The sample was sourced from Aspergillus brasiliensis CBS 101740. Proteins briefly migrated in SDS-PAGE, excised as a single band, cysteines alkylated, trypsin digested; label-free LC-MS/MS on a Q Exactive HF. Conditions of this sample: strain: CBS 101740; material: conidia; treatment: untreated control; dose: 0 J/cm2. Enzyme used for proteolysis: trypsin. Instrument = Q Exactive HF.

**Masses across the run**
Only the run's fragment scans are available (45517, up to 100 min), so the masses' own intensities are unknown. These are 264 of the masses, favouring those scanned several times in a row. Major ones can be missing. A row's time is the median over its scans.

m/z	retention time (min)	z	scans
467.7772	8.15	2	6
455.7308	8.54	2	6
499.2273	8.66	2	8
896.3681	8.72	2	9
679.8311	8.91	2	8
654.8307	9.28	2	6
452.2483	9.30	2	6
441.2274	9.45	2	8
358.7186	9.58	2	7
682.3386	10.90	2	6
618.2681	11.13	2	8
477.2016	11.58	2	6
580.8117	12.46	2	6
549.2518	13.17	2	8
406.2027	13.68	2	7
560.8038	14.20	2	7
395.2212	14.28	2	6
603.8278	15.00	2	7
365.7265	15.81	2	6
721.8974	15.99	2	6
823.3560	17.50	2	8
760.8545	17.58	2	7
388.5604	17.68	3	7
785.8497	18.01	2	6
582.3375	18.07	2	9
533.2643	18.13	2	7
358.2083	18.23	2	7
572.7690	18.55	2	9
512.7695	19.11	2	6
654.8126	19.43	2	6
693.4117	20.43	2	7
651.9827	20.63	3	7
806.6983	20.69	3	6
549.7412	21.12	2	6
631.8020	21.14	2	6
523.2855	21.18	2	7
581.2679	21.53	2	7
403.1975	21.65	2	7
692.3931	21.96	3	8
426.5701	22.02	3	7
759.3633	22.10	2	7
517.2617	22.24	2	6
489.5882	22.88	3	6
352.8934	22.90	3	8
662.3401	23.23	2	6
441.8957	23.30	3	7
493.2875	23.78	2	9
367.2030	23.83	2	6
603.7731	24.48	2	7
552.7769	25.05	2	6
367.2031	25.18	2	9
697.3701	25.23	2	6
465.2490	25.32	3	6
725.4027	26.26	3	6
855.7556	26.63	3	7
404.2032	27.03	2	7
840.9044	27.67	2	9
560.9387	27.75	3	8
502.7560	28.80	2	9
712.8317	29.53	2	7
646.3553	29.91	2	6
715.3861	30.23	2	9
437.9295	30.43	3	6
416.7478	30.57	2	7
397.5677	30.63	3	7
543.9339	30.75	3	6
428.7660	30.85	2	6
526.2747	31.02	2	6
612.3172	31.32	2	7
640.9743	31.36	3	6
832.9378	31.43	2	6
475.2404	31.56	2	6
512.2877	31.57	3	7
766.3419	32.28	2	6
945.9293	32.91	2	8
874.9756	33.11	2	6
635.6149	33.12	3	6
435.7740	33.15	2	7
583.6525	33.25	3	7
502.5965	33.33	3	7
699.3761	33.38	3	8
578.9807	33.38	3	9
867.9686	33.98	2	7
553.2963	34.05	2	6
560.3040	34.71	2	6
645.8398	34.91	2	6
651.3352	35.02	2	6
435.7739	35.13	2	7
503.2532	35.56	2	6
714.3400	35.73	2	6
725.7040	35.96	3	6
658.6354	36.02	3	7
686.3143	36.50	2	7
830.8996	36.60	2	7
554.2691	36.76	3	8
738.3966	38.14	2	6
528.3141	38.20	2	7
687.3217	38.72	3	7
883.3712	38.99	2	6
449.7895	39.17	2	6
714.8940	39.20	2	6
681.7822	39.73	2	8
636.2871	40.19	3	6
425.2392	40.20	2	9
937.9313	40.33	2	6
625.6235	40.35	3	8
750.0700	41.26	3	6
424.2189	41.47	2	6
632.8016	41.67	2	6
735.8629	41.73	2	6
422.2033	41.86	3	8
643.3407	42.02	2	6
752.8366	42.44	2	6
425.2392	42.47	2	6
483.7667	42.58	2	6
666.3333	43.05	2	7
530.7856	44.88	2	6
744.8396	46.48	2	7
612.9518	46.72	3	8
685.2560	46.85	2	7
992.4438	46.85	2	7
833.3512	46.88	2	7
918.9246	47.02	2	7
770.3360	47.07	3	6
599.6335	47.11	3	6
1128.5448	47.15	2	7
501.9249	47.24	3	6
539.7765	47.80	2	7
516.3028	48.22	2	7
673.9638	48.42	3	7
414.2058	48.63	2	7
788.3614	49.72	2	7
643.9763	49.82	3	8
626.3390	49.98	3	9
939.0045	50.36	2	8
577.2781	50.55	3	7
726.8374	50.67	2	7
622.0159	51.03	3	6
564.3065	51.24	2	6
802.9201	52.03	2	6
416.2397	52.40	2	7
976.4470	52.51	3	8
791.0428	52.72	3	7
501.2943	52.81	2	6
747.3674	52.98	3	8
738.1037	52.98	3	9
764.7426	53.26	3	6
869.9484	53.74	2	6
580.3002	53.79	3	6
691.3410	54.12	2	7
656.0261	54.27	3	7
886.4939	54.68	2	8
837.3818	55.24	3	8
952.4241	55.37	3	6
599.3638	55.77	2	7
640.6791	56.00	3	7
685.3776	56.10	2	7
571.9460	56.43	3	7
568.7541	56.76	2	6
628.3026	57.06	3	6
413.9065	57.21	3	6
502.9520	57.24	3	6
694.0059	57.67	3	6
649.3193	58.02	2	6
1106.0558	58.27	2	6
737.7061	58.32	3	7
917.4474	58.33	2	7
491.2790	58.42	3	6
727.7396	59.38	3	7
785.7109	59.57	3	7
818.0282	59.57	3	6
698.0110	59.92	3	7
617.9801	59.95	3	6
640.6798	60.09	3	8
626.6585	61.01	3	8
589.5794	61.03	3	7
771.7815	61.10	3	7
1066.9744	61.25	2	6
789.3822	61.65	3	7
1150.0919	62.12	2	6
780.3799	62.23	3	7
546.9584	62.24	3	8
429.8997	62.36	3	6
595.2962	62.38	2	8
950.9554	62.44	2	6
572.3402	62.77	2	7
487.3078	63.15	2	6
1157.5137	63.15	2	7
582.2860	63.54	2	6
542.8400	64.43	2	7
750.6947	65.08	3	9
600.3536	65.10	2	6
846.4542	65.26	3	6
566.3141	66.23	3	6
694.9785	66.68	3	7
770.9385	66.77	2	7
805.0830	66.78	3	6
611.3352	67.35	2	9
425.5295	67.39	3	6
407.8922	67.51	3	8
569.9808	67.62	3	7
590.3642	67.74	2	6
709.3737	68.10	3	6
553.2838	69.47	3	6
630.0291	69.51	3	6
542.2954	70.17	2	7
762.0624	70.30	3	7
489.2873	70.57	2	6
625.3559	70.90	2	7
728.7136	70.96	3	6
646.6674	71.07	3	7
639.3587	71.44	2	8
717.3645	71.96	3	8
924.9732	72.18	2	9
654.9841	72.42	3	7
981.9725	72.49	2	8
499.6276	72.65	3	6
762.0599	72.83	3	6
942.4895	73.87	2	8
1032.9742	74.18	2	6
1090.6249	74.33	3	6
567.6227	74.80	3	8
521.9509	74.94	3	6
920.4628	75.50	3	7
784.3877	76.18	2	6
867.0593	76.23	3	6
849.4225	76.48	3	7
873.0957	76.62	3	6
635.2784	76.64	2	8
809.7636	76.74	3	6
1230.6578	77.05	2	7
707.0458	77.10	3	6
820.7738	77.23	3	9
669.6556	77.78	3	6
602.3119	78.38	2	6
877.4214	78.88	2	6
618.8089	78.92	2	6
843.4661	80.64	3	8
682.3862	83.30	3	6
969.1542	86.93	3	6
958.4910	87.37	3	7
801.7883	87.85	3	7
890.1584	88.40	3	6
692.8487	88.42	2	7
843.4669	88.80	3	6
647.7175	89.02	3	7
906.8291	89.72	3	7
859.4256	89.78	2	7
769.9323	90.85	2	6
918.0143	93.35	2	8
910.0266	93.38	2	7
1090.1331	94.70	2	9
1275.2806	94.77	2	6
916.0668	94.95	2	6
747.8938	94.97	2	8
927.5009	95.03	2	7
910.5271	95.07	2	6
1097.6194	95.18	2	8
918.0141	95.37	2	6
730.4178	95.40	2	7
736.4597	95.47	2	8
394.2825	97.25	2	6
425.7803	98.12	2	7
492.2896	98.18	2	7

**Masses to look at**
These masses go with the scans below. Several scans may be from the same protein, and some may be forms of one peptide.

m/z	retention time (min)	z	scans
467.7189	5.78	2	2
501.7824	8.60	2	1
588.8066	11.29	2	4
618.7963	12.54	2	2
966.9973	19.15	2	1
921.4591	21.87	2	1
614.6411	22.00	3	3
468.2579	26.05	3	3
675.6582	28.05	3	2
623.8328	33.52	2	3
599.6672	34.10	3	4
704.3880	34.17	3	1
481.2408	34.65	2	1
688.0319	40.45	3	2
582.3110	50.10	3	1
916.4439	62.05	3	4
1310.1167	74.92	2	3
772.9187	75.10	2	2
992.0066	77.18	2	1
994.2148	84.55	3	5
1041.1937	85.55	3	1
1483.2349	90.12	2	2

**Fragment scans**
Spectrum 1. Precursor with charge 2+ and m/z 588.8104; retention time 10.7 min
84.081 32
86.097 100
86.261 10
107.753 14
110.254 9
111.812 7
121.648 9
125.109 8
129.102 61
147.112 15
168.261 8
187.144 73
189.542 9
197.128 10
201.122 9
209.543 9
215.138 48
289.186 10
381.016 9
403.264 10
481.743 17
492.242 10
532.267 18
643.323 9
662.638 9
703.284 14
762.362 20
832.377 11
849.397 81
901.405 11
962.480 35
Match: LTISDEDKQK 0.99
Source protein: Endoplasmic reticulum chaperone BIP (ASPBRDRAFT_54786, A0A1L9UND1)
Peaks accounted for: 147.112 [y1] | 403.264 [y3] | 762.362 [y6] | 849.397 [y7] | 962.480 [y8] | 481.743 [y8²⁺] | 532.267 [y9²⁺] | 215.138 [b2] | 129.102 [y1-H2O] | 832.377 [y7-NH3] | 197.128 [b2-H2O] | 187.144 [a2] | 201.122 [internal IS] | 84.081 [imm. K-NH3] | 86.097 [imm. L/I]

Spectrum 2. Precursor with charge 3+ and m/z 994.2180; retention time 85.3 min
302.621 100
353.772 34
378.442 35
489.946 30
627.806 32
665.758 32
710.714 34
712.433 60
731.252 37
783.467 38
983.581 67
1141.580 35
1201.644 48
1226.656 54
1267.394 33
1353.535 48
Match: VIIN[Deamidated]KPIQDLVYEVQNESLAPLDVLR selected as M+1 0.35; alternatively VIINKPIQDLVYEVQ[Deamidated]NESLAPLDVLR selected as M+1 0.10; alternatively VIINKPIQ[Deamidated]DLVYEVQNESLAPLDVLR selected as M+1 0.10; alternatively other 0.45
Source protein: amidase (ASPBRDRAFT_188405, A0A1L9U4E4), if the peptide is right
Fragments explained for the first candidate: 712.433 [y6] | 783.467 [y7] | 983.581 [y9] | 1226.656 [y11]

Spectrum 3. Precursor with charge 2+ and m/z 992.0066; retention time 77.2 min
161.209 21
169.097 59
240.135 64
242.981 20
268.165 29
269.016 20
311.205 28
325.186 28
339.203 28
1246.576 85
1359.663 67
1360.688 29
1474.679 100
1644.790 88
Match: APAVGIDLGTTYSC[Carbamidomethyl]VGVFR 0.90
Source protein: Endoplasmic reticulum chaperone BIP (ASPBRDRAFT_54786, A0A1L9UND1)
Peaks accounted for: 1246.576 [y11] | 1359.663 [y12] | 1474.679 [y13] | 1644.790 [y15] | 169.097 [b2] | 240.135 [b3] | 339.203 [b4] | 311.205 [a4] | 268.165 [internal PAV] | 325.186 [internal PAVG]

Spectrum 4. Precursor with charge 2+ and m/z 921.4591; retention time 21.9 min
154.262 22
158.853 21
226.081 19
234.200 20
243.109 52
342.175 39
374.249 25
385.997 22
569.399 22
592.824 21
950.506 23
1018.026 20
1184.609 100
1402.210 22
Match: NQVAMNPHNTVFDAKR 0.90
Source protein: Endoplasmic reticulum chaperone BIP (ASPBRDRAFT_54786, A0A1L9UND1)
Peaks accounted for: 374.249 [y3] | 950.506 [y8] | 1184.609 [y10] | 592.824 [y10²⁺] | 243.109 [b2] | 342.175 [b3] | 226.081 [b2-NH3]

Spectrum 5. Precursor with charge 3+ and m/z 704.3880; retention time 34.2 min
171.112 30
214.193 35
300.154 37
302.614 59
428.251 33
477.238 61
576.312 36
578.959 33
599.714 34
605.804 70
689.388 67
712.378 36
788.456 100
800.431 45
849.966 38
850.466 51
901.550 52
Match: DAKIDKSSVHEIVLVGGSTR 0.90
Source protein: Endoplasmic reticulum chaperone BIP (ASPBRDRAFT_54786, A0A1L9UND1)
Peaks accounted for: 477.238 [y5] | 576.312 [y6] | 689.388 [y7] | 788.456 [y8] | 901.550 [y9] | 428.251 [b4] | 605.804 [b11²⁺] | 712.378 [y14-NH3²⁺]

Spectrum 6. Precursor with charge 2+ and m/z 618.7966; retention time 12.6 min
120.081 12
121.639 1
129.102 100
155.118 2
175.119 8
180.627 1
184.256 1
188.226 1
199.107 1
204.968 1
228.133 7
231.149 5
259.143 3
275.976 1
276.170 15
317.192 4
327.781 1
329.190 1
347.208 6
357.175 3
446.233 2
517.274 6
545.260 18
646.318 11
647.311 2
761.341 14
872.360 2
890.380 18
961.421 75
Match: FKAEDEAEAAR 0.99
Source protein: Endoplasmic reticulum chaperone BIP (ASPBRDRAFT_54786, A0A1L9UND1)
Peaks accounted for: 175.119 [y1] | 317.192 [y3] | 446.233 [y4] | 517.274 [y5] | 259.143 [y5²⁺] | 646.318 [y6] | 761.341 [y7] | 890.380 [y8] | 961.421 [y9] | 545.260 [y10²⁺] | 276.170 [b2] | 347.208 [b3] | 872.360 [y8-H2O] | 120.081 [imm. F]

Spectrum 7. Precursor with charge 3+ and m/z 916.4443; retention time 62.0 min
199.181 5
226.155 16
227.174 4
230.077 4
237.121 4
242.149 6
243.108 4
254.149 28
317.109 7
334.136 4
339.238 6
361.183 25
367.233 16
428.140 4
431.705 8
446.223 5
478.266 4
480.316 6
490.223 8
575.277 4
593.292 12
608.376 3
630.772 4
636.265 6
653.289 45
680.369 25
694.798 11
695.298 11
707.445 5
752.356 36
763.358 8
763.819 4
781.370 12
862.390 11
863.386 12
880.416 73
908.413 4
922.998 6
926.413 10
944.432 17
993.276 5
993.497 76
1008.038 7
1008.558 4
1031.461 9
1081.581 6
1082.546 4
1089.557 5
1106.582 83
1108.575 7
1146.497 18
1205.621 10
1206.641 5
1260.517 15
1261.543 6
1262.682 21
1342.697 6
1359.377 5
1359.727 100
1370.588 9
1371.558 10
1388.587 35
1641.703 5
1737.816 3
Match: KSETFSTYSDNQPGVLIQVYEGER 0.99
Source protein: Endoplasmic reticulum chaperone BIP (ASPBRDRAFT_54786, A0A1L9UND1)
Peaks accounted for: 361.183 [y3] | 490.223 [y4] | 653.289 [y5] | 752.356 [y6] | 880.416 [y7] | 993.497 [y8] | 1106.582 [y9] | 1262.682 [y11] | 1359.727 [y12] | 680.369 [y12²⁺] | 446.223 [b4] | 593.292 [b5] | 781.370 [b7] | 944.432 [b8] | 1031.461 [b9] | 1146.497 [b10] | 1260.517 [b11] | 630.772 [b11²⁺] | 1388.587 [b12] | 694.798 [b12²⁺] | 636.265 [y5-NH3] | 863.386 [y7-NH3] | 431.705 [y7-H2O²⁺] | 1089.557 [y9-NH3] | 1342.697 [y12-NH3] | 575.277 [b5-H2O] | 763.358 [b7-H2O] | 926.413 [b8-H2O] | 1370.588 [b12-H2O] | 1371.558 [b12-NH3] | 1737.816 [b16-NH3] | 199.181 [internal LI-CO] | 227.174 [internal LI] | 230.077 [internal DN] | 242.149 [internal IQ] | 243.108 [internal NQ] | 254.149 [internal PGV] | 317.109 [internal SDN] | 367.233 [internal PGVL] | 480.316 [internal PGVLI] | 608.376 [internal PGVLIQ] | 695.298 [b12²⁺+i]

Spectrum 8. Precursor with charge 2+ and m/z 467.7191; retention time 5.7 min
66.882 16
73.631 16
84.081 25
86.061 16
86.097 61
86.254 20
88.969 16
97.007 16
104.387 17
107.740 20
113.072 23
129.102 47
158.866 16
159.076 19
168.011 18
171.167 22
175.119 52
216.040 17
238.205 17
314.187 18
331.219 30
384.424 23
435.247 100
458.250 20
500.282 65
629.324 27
Match: GTM[Oxidation]EPVER 0.99
Source protein: Endoplasmic reticulum chaperone BIP (ASPBRDRAFT_54786, A0A1L9UND1)
Peaks accounted for: 175.119 [y1] | 500.282 [y4] | 629.324 [y5] | 159.076 [b2]

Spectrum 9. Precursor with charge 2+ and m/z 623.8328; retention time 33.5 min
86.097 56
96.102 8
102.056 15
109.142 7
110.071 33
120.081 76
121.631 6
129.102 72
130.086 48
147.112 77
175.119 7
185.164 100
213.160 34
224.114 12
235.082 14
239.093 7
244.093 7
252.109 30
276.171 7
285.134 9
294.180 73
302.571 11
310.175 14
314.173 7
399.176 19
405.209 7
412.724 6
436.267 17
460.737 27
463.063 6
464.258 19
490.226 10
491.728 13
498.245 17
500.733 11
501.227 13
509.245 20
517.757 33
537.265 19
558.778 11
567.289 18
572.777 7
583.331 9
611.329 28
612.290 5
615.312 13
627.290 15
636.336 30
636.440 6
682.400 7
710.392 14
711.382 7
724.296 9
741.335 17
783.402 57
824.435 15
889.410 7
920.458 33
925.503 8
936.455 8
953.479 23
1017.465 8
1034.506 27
Match: LVNHFVNEFK 0.99
Source protein: Endoplasmic reticulum chaperone BIP (ASPBRDRAFT_54786, A0A1L9UND1)
Peaks accounted for: 147.112 [y1] | 294.180 [y2] | 537.265 [y4] | 636.336 [y5] | 783.402 [y6] | 920.458 [y7] | 460.737 [y7²⁺] | 1034.506 [y8] | 517.757 [y8²⁺] | 567.289 [y9²⁺] | 213.160 [b2] | 464.258 [b4] | 611.329 [b5] | 710.392 [b6] | 824.435 [b7] | 412.724 [b7²⁺] | 953.479 [b8] | 129.102 [y1-H2O] | 130.086 [y1-NH3] | 276.171 [y2-H2O] | 405.209 [y3-H2O] | 1017.465 [y8-NH3] | 509.245 [y8-NH3²⁺] | 558.778 [y9-NH3²⁺] | 310.175 [b3-NH3] | 936.455 [b8-NH3] | 185.164 [a2] | 436.267 [a4] | 583.331 [a5] | 682.400 [a6] | 615.312 [p-NH3²⁺] | 224.114 [internal NH-CO] | 244.093 [internal NE] | 252.109 [internal NH] | 285.134 [internal HF] | 399.176 [internal NHF] | 490.226 [internal FVNE] | 498.245 [internal VNHF] | 86.097 [imm. L/I] | 102.056 [imm. E] | 110.071 [imm. H] | 120.081 [imm. F]

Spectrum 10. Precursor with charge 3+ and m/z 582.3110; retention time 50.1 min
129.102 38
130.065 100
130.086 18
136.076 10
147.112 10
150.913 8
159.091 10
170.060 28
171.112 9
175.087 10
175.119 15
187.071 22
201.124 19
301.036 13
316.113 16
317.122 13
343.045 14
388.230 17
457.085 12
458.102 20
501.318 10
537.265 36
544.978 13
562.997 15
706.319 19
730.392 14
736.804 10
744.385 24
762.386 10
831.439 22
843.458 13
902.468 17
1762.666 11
Match: KSDGSVLGVATNDLGVGR 0.90
Source protein: Electron transfer flavoprotein-ubiquinone oxidoreductase (ASPBRDRAFT_177828, A0A1L9UK02)
Peaks accounted for: 175.119 [y1] | 388.230 [y4] | 501.318 [y5] | 730.392 [y7] | 831.439 [y8] | 902.468 [y9] | 744.385 [b8] | 843.458 [b9]

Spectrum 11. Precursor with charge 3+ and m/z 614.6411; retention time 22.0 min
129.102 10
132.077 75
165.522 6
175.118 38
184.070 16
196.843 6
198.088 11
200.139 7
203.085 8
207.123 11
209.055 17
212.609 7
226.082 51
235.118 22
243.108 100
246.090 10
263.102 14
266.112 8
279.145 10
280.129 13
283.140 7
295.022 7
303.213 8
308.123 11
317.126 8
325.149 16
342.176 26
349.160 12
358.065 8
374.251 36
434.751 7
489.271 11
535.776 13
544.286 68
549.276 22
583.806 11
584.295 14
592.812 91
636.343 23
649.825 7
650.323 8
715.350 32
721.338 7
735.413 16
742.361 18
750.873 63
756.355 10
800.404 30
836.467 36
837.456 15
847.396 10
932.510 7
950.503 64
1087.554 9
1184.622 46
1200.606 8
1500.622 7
Same neutral mass as scan 4, at another charge and at about the same time. Shared peaks include scan 4's b2, b3, y3, y8, y10 and y10²⁺.
Match: NQVAMNPHNTVFDAKR 0.99
Source protein: Endoplasmic reticulum chaperone BIP (ASPBRDRAFT_54786, A0A1L9UND1)
Peaks accounted for: 175.118 [y1] | 303.213 [y2] | 374.251 [y3] | 489.271 [y4] | 636.343 [y5] | 735.413 [y6] | 836.467 [y7] | 950.503 [y8] | 1087.554 [y9] | 544.286 [y9²⁺] | 1184.622 [y10] | 592.812 [y10²⁺] | 649.825 [y11²⁺] | 715.350 [y12²⁺] | 750.873 [y13²⁺] | 800.404 [y14²⁺] | 243.108 [b2] | 342.176 [b3] | 535.776 [y9-NH3²⁺] | 583.806 [y10-H2O²⁺] | 584.295 [y10-NH3²⁺] | 742.361 [y13-NH3²⁺] | 226.082 [b2-NH3] | 325.149 [b3-NH3] | 200.139 [internal AK] | 203.085 [internal AM] | 207.123 [internal PH-CO] | 235.118 [internal PH] | 246.090 [internal MN] | 263.102 [internal FD] | 317.126 [internal AMN] | 349.160 [internal NPH] | 549.276 [internal PHNTV] | 650.323 [y11²⁺+i]

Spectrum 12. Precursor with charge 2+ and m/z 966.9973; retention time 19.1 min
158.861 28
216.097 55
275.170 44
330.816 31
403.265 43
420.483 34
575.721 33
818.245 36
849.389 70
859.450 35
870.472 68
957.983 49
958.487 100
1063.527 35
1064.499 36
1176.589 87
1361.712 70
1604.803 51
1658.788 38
Match: NTINEGKLTISDEDKQK 0.99
Source protein: Endoplasmic reticulum chaperone BIP (ASPBRDRAFT_54786, A0A1L9UND1)
Peaks accounted for: 275.170 [y2] | 403.265 [y3] | 849.389 [y7] | 1063.527 [y9] | 1176.589 [y10] | 1361.712 [y12] | 1604.803 [y14] | 859.450 [y15²⁺] | 216.097 [b2] | 870.472 [b8] | 957.983 [p-H2O²⁺] | 958.487 [p-NH3²⁺]

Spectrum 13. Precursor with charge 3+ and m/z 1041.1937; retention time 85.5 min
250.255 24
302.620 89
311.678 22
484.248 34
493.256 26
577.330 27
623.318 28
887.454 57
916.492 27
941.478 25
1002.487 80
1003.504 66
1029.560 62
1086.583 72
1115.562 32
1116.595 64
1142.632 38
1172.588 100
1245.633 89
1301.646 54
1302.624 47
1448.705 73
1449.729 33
Match: RTLSSAAQTSIEIDSLFEGIDFYTSITR 0.90
Source protein: Endoplasmic reticulum chaperone BIP (ASPBRDRAFT_54786, A0A1L9UND1)
Peaks accounted for: 577.330 [y5] | 887.454 [y7] | 1002.487 [y8] | 1115.562 [y9] | 1172.588 [y10] | 1301.646 [y11] | 1448.705 [y12] | 916.492 [b9] | 1003.504 [b10] | 1116.595 [b11] | 1245.633 [b12] | 623.318 [b12²⁺] | 493.256 [b10-H2O²⁺]

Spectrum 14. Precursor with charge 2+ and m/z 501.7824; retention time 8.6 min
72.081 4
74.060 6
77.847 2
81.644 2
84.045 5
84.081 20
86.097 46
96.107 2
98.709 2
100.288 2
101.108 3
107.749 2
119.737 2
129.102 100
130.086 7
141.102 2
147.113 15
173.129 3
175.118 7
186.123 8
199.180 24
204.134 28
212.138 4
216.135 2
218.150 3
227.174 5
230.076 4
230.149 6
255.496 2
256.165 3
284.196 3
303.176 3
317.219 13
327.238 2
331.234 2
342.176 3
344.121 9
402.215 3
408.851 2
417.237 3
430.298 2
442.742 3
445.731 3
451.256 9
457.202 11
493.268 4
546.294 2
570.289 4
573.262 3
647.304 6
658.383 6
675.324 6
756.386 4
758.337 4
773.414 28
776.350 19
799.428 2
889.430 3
Match: TKDNNLLGK 0.99
Source protein: Endoplasmic reticulum chaperone BIP (ASPBRDRAFT_54786, A0A1L9UND1)
Peaks accounted for: 147.113 [y1] | 204.134 [y2] | 317.219 [y3] | 430.298 [y4] | 658.383 [y6] | 773.414 [y7] | 451.256 [y8²⁺] | 230.149 [b2] | 573.262 [b5] | 799.428 [b7] | 129.102 [y1-H2O] | 130.086 [y1-NH3] | 186.123 [y2-H2O] | 756.386 [y7-NH3] | 442.742 [y8-NH3²⁺] | 212.138 [b2-H2O] | 74.060 [a1] | 493.268 [p-NH3²⁺] | 284.196 [internal LLG] | 342.176 [internal NNL] | 344.121 [internal DNN] | 457.202 [internal DNNL] | 84.081 [imm. K-NH3] | 86.097 [imm. L/I] | 101.108 [imm. K]

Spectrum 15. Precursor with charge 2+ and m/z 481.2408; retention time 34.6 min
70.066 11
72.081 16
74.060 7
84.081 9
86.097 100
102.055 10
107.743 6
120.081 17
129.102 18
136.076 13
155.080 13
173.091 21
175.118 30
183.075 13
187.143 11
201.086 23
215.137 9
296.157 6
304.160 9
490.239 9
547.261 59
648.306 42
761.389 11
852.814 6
Match: EALTGWER 0.99
Source protein: J domain-containing protein (ASPBRDRAFT_33243, A0A1L9UAE6)
Peaks accounted for: 175.118 [y1] | 304.160 [y2] | 490.239 [y3] | 547.261 [y4] | 648.306 [y5] | 761.389 [y6] | 201.086 [b2] | 183.075 [b2-H2O] | 296.157 [b3-H2O] | 102.055 [a1] | 173.091 [a2] | 187.143 [internal LT-CO] | 215.137 [internal LT] | 74.060 [imm. T] | 86.097 [imm. L/I]

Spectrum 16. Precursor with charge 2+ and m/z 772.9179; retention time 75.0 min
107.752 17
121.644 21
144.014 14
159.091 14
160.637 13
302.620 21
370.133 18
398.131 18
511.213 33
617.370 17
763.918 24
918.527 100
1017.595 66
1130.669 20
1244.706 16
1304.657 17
Match: QGDNLVTTVELSLR 0.90
Source protein: J domain-containing protein (ASPBRDRAFT_33243, A0A1L9UAE6)
Peaks accounted for: 617.370 [y5] | 918.527 [y8] | 1017.595 [y9] | 1130.669 [y10] | 1244.706 [y11] | 398.131 [b4-NH3] | 511.213 [b5-NH3] | 763.918 [p-H2O²⁺]

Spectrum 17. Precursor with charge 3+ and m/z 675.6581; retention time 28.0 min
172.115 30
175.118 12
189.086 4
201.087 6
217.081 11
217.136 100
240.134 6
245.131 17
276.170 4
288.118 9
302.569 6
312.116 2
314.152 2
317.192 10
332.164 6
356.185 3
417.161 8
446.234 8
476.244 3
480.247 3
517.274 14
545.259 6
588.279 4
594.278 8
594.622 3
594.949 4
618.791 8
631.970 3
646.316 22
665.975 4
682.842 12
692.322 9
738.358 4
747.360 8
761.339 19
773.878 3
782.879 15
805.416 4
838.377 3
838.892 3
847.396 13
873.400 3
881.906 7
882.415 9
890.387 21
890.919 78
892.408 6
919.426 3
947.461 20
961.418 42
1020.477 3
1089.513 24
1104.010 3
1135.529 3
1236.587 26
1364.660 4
Compared with scan 6, the neutral mass is about 788.37 Da heavier. Recurring here: scan 6's y3, y4, y5, y6, y7, y8, y9 and y10²⁺.
Match: MLSEAEKFKAEDEAEAAR 0.99
Source protein: Endoplasmic reticulum chaperone BIP (ASPBRDRAFT_54786, A0A1L9UND1)
Peaks accounted for: 175.118 [y1] | 317.192 [y3] | 446.234 [y4] | 517.274 [y5] | 646.316 [y6] | 761.339 [y7] | 890.387 [y8] | 961.418 [y9] | 1089.513 [y10] | 545.259 [y10²⁺] | 1236.587 [y11] | 618.791 [y11²⁺] | 1364.660 [y12] | 682.842 [y12²⁺] | 747.360 [y13²⁺] | 782.879 [y14²⁺] | 847.396 [y15²⁺] | 890.919 [y16²⁺] | 594.278 [y16³⁺] | 947.461 [y17²⁺] | 245.131 [b2] | 332.164 [b3] | 738.358 [y13-H2O²⁺] | 773.878 [y14-H2O²⁺] | 838.892 [y15-NH3²⁺] | 882.415 [y16-NH3²⁺] | 314.152 [b3-H2O] | 919.426 [b8-NH3] | 881.906 [b16-NH3²⁺] | 217.136 [a2] | 189.086 [internal SE-CO] | 201.087 [internal EA] | 217.081 [internal SE] | 276.170 [internal KF] | 288.118 [internal SEA] | 417.161 [internal SEAE]

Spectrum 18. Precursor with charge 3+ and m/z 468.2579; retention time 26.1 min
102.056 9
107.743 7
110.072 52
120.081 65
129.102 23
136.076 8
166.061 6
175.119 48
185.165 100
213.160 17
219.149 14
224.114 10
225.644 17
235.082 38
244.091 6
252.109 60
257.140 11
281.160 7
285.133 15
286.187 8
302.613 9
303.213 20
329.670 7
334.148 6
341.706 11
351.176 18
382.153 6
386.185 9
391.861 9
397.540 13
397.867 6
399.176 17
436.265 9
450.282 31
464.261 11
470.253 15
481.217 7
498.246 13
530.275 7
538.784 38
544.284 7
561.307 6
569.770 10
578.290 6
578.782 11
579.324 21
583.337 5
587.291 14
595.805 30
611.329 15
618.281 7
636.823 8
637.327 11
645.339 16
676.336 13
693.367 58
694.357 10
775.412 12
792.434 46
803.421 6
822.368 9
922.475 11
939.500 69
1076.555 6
Relative to scan 9, this peptide measures about 156.10 Da heavier. Recurring here: scan 9's b2, b4 and b5. Moved by the same mass: that scan's y1 to 303.213 (y2 here), y2 to 450.282 (y3 here), y4 to 693.367 (y5 here), y5 to 792.434 (y6 here), y6 to 939.500 (y7 here).
Match: LVNHFVNEFKR 0.99
Source protein: Endoplasmic reticulum chaperone BIP (ASPBRDRAFT_54786, A0A1L9UND1)
Peaks accounted for: 175.119 [y1] | 303.213 [y2] | 450.282 [y3] | 225.644 [y3²⁺] | 579.324 [y4] | 693.367 [y5] | 792.434 [y6] | 939.500 [y7] | 470.253 [y7²⁺] | 1076.555 [y8] | 538.784 [y8²⁺] | 595.805 [y9²⁺] | 397.540 [y9³⁺] | 645.339 [y10²⁺] | 213.160 [b2] | 464.261 [b4] | 611.329 [b5] | 286.187 [y2-NH3] | 561.307 [y4-H2O] | 281.160 [y4-H2O²⁺] | 676.336 [y5-NH3] | 775.412 [y6-NH3] | 922.475 [y7-NH3] | 530.275 [y8-NH3²⁺] | 587.291 [y9-NH3²⁺] | 636.823 [y10-NH3²⁺] | 185.165 [a2] | 436.265 [a4] | 583.337 [a5] | 224.114 [internal NH-CO] | 244.091 [internal NE] | 252.109 [internal NH] | 257.140 [internal HF-CO] | 285.133 [internal HF] | 351.176 [internal VNH] | 399.176 [internal NHF] | 498.246 [internal VNHF] | 102.056 [imm. E] | 110.072 [imm. H] | 120.081 [imm. F] | 637.327 [y10-NH3²⁺+i]

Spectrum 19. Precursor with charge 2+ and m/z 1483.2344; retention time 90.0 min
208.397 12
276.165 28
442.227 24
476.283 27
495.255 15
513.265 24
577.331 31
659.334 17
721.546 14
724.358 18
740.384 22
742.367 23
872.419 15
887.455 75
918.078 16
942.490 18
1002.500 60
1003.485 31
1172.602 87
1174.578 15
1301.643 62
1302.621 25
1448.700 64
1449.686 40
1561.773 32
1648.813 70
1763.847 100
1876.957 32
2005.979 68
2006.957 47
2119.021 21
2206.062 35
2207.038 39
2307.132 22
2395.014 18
Against scan 13, the neutral mass is about 156.11 Da lighter. Shared peaks include that scan's y5, y7, y8, y10, y11 and y12.
Match: TLSSAAQTSIEIDSLFEGIDFYTSITR 0.99
Source protein: Endoplasmic reticulum chaperone BIP (ASPBRDRAFT_54786, A0A1L9UND1)
Peaks accounted for: 276.165 [y2] | 476.283 [y4] | 577.331 [y5] | 740.384 [y6] | 887.455 [y7] | 1002.500 [y8] | 1172.602 [y10] | 1301.643 [y11] | 1448.700 [y12] | 1561.773 [y13] | 1648.813 [y14] | 1763.847 [y15] | 1876.957 [y16] | 2005.979 [y17] | 1003.485 [y17²⁺] | 2119.021 [y18] | 2206.062 [y19] | 2307.132 [y20] | 659.334 [b7] | 442.227 [b5-H2O] | 513.265 [b6-H2O] | 742.367 [b8-H2O] | 942.490 [b10-H2O]

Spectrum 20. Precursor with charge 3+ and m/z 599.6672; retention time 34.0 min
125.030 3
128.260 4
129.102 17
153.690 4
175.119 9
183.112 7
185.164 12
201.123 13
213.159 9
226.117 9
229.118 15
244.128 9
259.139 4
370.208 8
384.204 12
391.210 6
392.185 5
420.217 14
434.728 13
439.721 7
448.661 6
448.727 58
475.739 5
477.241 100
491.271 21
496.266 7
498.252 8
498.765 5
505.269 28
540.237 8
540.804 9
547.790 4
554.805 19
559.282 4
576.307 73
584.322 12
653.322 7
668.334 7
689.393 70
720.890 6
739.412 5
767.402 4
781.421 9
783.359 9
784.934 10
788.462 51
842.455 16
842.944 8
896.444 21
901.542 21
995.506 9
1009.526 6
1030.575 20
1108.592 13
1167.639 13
Relative to scan 5, the neutral mass is about 314.16 Da lighter. The peaks in common include scan 5's y5, y6, y7, y8 and y9. Moved by the same mass, divided by the ion's charge: scan 5's b11²⁺ to 448.727 (b8²⁺ here).
Match: IDKSSVHEIVLVGGSTR 0.99
Source protein: Endoplasmic reticulum chaperone BIP (ASPBRDRAFT_54786, A0A1L9UND1)
Peaks accounted for: 175.119 [y1] | 420.217 [y4] | 477.241 [y5] | 576.307 [y6] | 689.393 [y7] | 788.462 [y8] | 901.542 [y9] | 1030.575 [y10] | 1167.639 [y11] | 584.322 [y11²⁺] | 720.890 [y14²⁺] | 784.934 [y15²⁺] | 842.455 [y16²⁺] | 229.118 [b2] | 767.402 [b7] | 384.204 [b7²⁺] | 896.444 [b8] | 448.727 [b8²⁺] | 1009.526 [b9] | 505.269 [b9²⁺] | 1108.592 [b10] | 554.805 [b10²⁺] | 259.139 [y2-NH3] | 559.282 [y6-NH3] | 439.721 [b8-H2O²⁺] | 496.266 [b9-H2O²⁺] | 201.123 [a2] | 739.412 [a7] | 185.164 [internal IV-CO] | 213.159 [internal IV] | 244.128 [internal DK]

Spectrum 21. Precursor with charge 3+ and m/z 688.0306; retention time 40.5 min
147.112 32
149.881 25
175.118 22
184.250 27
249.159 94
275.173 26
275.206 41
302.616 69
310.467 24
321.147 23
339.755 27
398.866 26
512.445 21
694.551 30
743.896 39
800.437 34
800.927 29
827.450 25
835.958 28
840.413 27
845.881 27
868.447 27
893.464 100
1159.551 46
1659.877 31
Match: LYDALSIRPDASQDEIKK 0.90
Source protein: J domain-containing protein (ASPBRDRAFT_33243, A0A1L9UAE6)
Peaks accounted for: 147.112 [y1] | 275.206 [y2] | 743.896 [y13²⁺] | 800.437 [y14²⁺] | 835.958 [y15²⁺] | 893.464 [y16²⁺] | 827.450 [y15-NH3²⁺] | 249.159 [a2]

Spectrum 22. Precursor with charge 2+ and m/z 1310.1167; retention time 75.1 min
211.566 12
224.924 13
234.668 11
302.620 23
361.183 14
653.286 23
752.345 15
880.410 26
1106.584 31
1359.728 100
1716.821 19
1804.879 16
Against scan 7, this peptide measures about 128.09 Da lighter. Recurring here: scan 7's y3, y6, y7, y9 and y12. Shifted by that mass: that scan's b7 to 653.286 (b6 here).
Match: SETFSTYSDNQPGVLIQVYEGER 0.90
Source protein: Endoplasmic reticulum chaperone BIP (ASPBRDRAFT_54786, A0A1L9UND1)
Peaks accounted for: 361.183 [y3] | 752.345 [y6] | 880.410 [y7] | 1106.584 [y9] | 1359.728 [y12] | 653.286 [b6]

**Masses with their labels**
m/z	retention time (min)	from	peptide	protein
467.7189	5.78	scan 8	GTM[Oxidation]EPVER	Endoplasmic reticulum chaperone BIP (A0A1L9UND1)
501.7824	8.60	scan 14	TKDNNLLGK	Endoplasmic reticulum chaperone BIP (A0A1L9UND1)
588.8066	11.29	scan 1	LTISDEDKQK	Endoplasmic reticulum chaperone BIP (A0A1L9UND1)
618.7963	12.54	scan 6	FKAEDEAEAAR	Endoplasmic reticulum chaperone BIP (A0A1L9UND1)
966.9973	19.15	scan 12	NTINEGKLTISDEDKQK	Endoplasmic reticulum chaperone BIP (A0A1L9UND1)
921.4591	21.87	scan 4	NQVAMNPHNTVFDAKR	Endoplasmic reticulum chaperone BIP (A0A1L9UND1)
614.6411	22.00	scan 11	NQVAMNPHNTVFDAKR	Endoplasmic reticulum chaperone BIP (A0A1L9UND1)
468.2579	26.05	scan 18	LVNHFVNEFKR	Endoplasmic reticulum chaperone BIP (A0A1L9UND1)
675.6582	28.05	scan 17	MLSEAEKFKAEDEAEAAR	Endoplasmic reticulum chaperone BIP (A0A1L9UND1)
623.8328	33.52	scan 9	LVNHFVNEFK	Endoplasmic reticulum chaperone BIP (A0A1L9UND1)
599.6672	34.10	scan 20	IDKSSVHEIVLVGGSTR	Endoplasmic reticulum chaperone BIP (A0A1L9UND1)
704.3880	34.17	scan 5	DAKIDKSSVHEIVLVGGSTR	Endoplasmic reticulum chaperone BIP (A0A1L9UND1)
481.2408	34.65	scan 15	EALTGWER	J domain-containing protein (A0A1L9UAE6)
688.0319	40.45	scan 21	LYDALSIRPDASQDEIKK	J domain-containing protein (A0A1L9UAE6)
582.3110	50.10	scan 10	KSDGSVLGVATNDLGVGR	Electron transfer flavoprotein-ubiquinone oxidoreductase (A0A1L9UK02)
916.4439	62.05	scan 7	KSETFSTYSDNQPGVLIQVYEGER	Endoplasmic reticulum chaperone BIP (A0A1L9UND1)
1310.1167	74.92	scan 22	SETFSTYSDNQPGVLIQVYEGER	Endoplasmic reticulum chaperone BIP (A0A1L9UND1)
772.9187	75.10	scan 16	QGDNLVTTVELSLR	J domain-containing protein (A0A1L9UAE6)
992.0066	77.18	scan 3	APAVGIDLGTTYSC[Carbamidomethyl]VGVFR	Endoplasmic reticulum chaperone BIP (A0A1L9UND1)
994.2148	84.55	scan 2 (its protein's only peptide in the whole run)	VIIN[Deamidated]KPIQDLVYEVQNESLAPLDVLR selected as M+1 (only a guess)	amidase (A0A1L9U4E4), if the peptide is right (rests on one peptide)
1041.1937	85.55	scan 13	RTLSSAAQTSIEIDSLFEGIDFYTSITR	Endoplasmic reticulum chaperone BIP (A0A1L9UND1)
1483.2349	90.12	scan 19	TLSSAAQTSIEIDSLFEGIDFYTSITR	Endoplasmic reticulum chaperone BIP (A0A1L9UND1)

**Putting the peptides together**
- Scans 1, 3, 4, 5, 6, 7, 8, 9, 11, 12, 13, 14, 17, 18, 19, 20 and 22: 16 peptides of Endoplasmic reticulum chaperone BIP (ASPBRDRAFT_54786, A0A1L9UND1). These scans cover residues 2-20, 55-70, 235-245, 270-297, 310-317, 321-340, 422-445, 448-456, 516-533 and 549-565 of its 637 residues.
- Scans 15, 16 and 21: 3 peptides of J domain-containing protein (ASPBRDRAFT_33243, A0A1L9UAE6). These scans cover residues 7-24 and 288-309 of its 377 residues.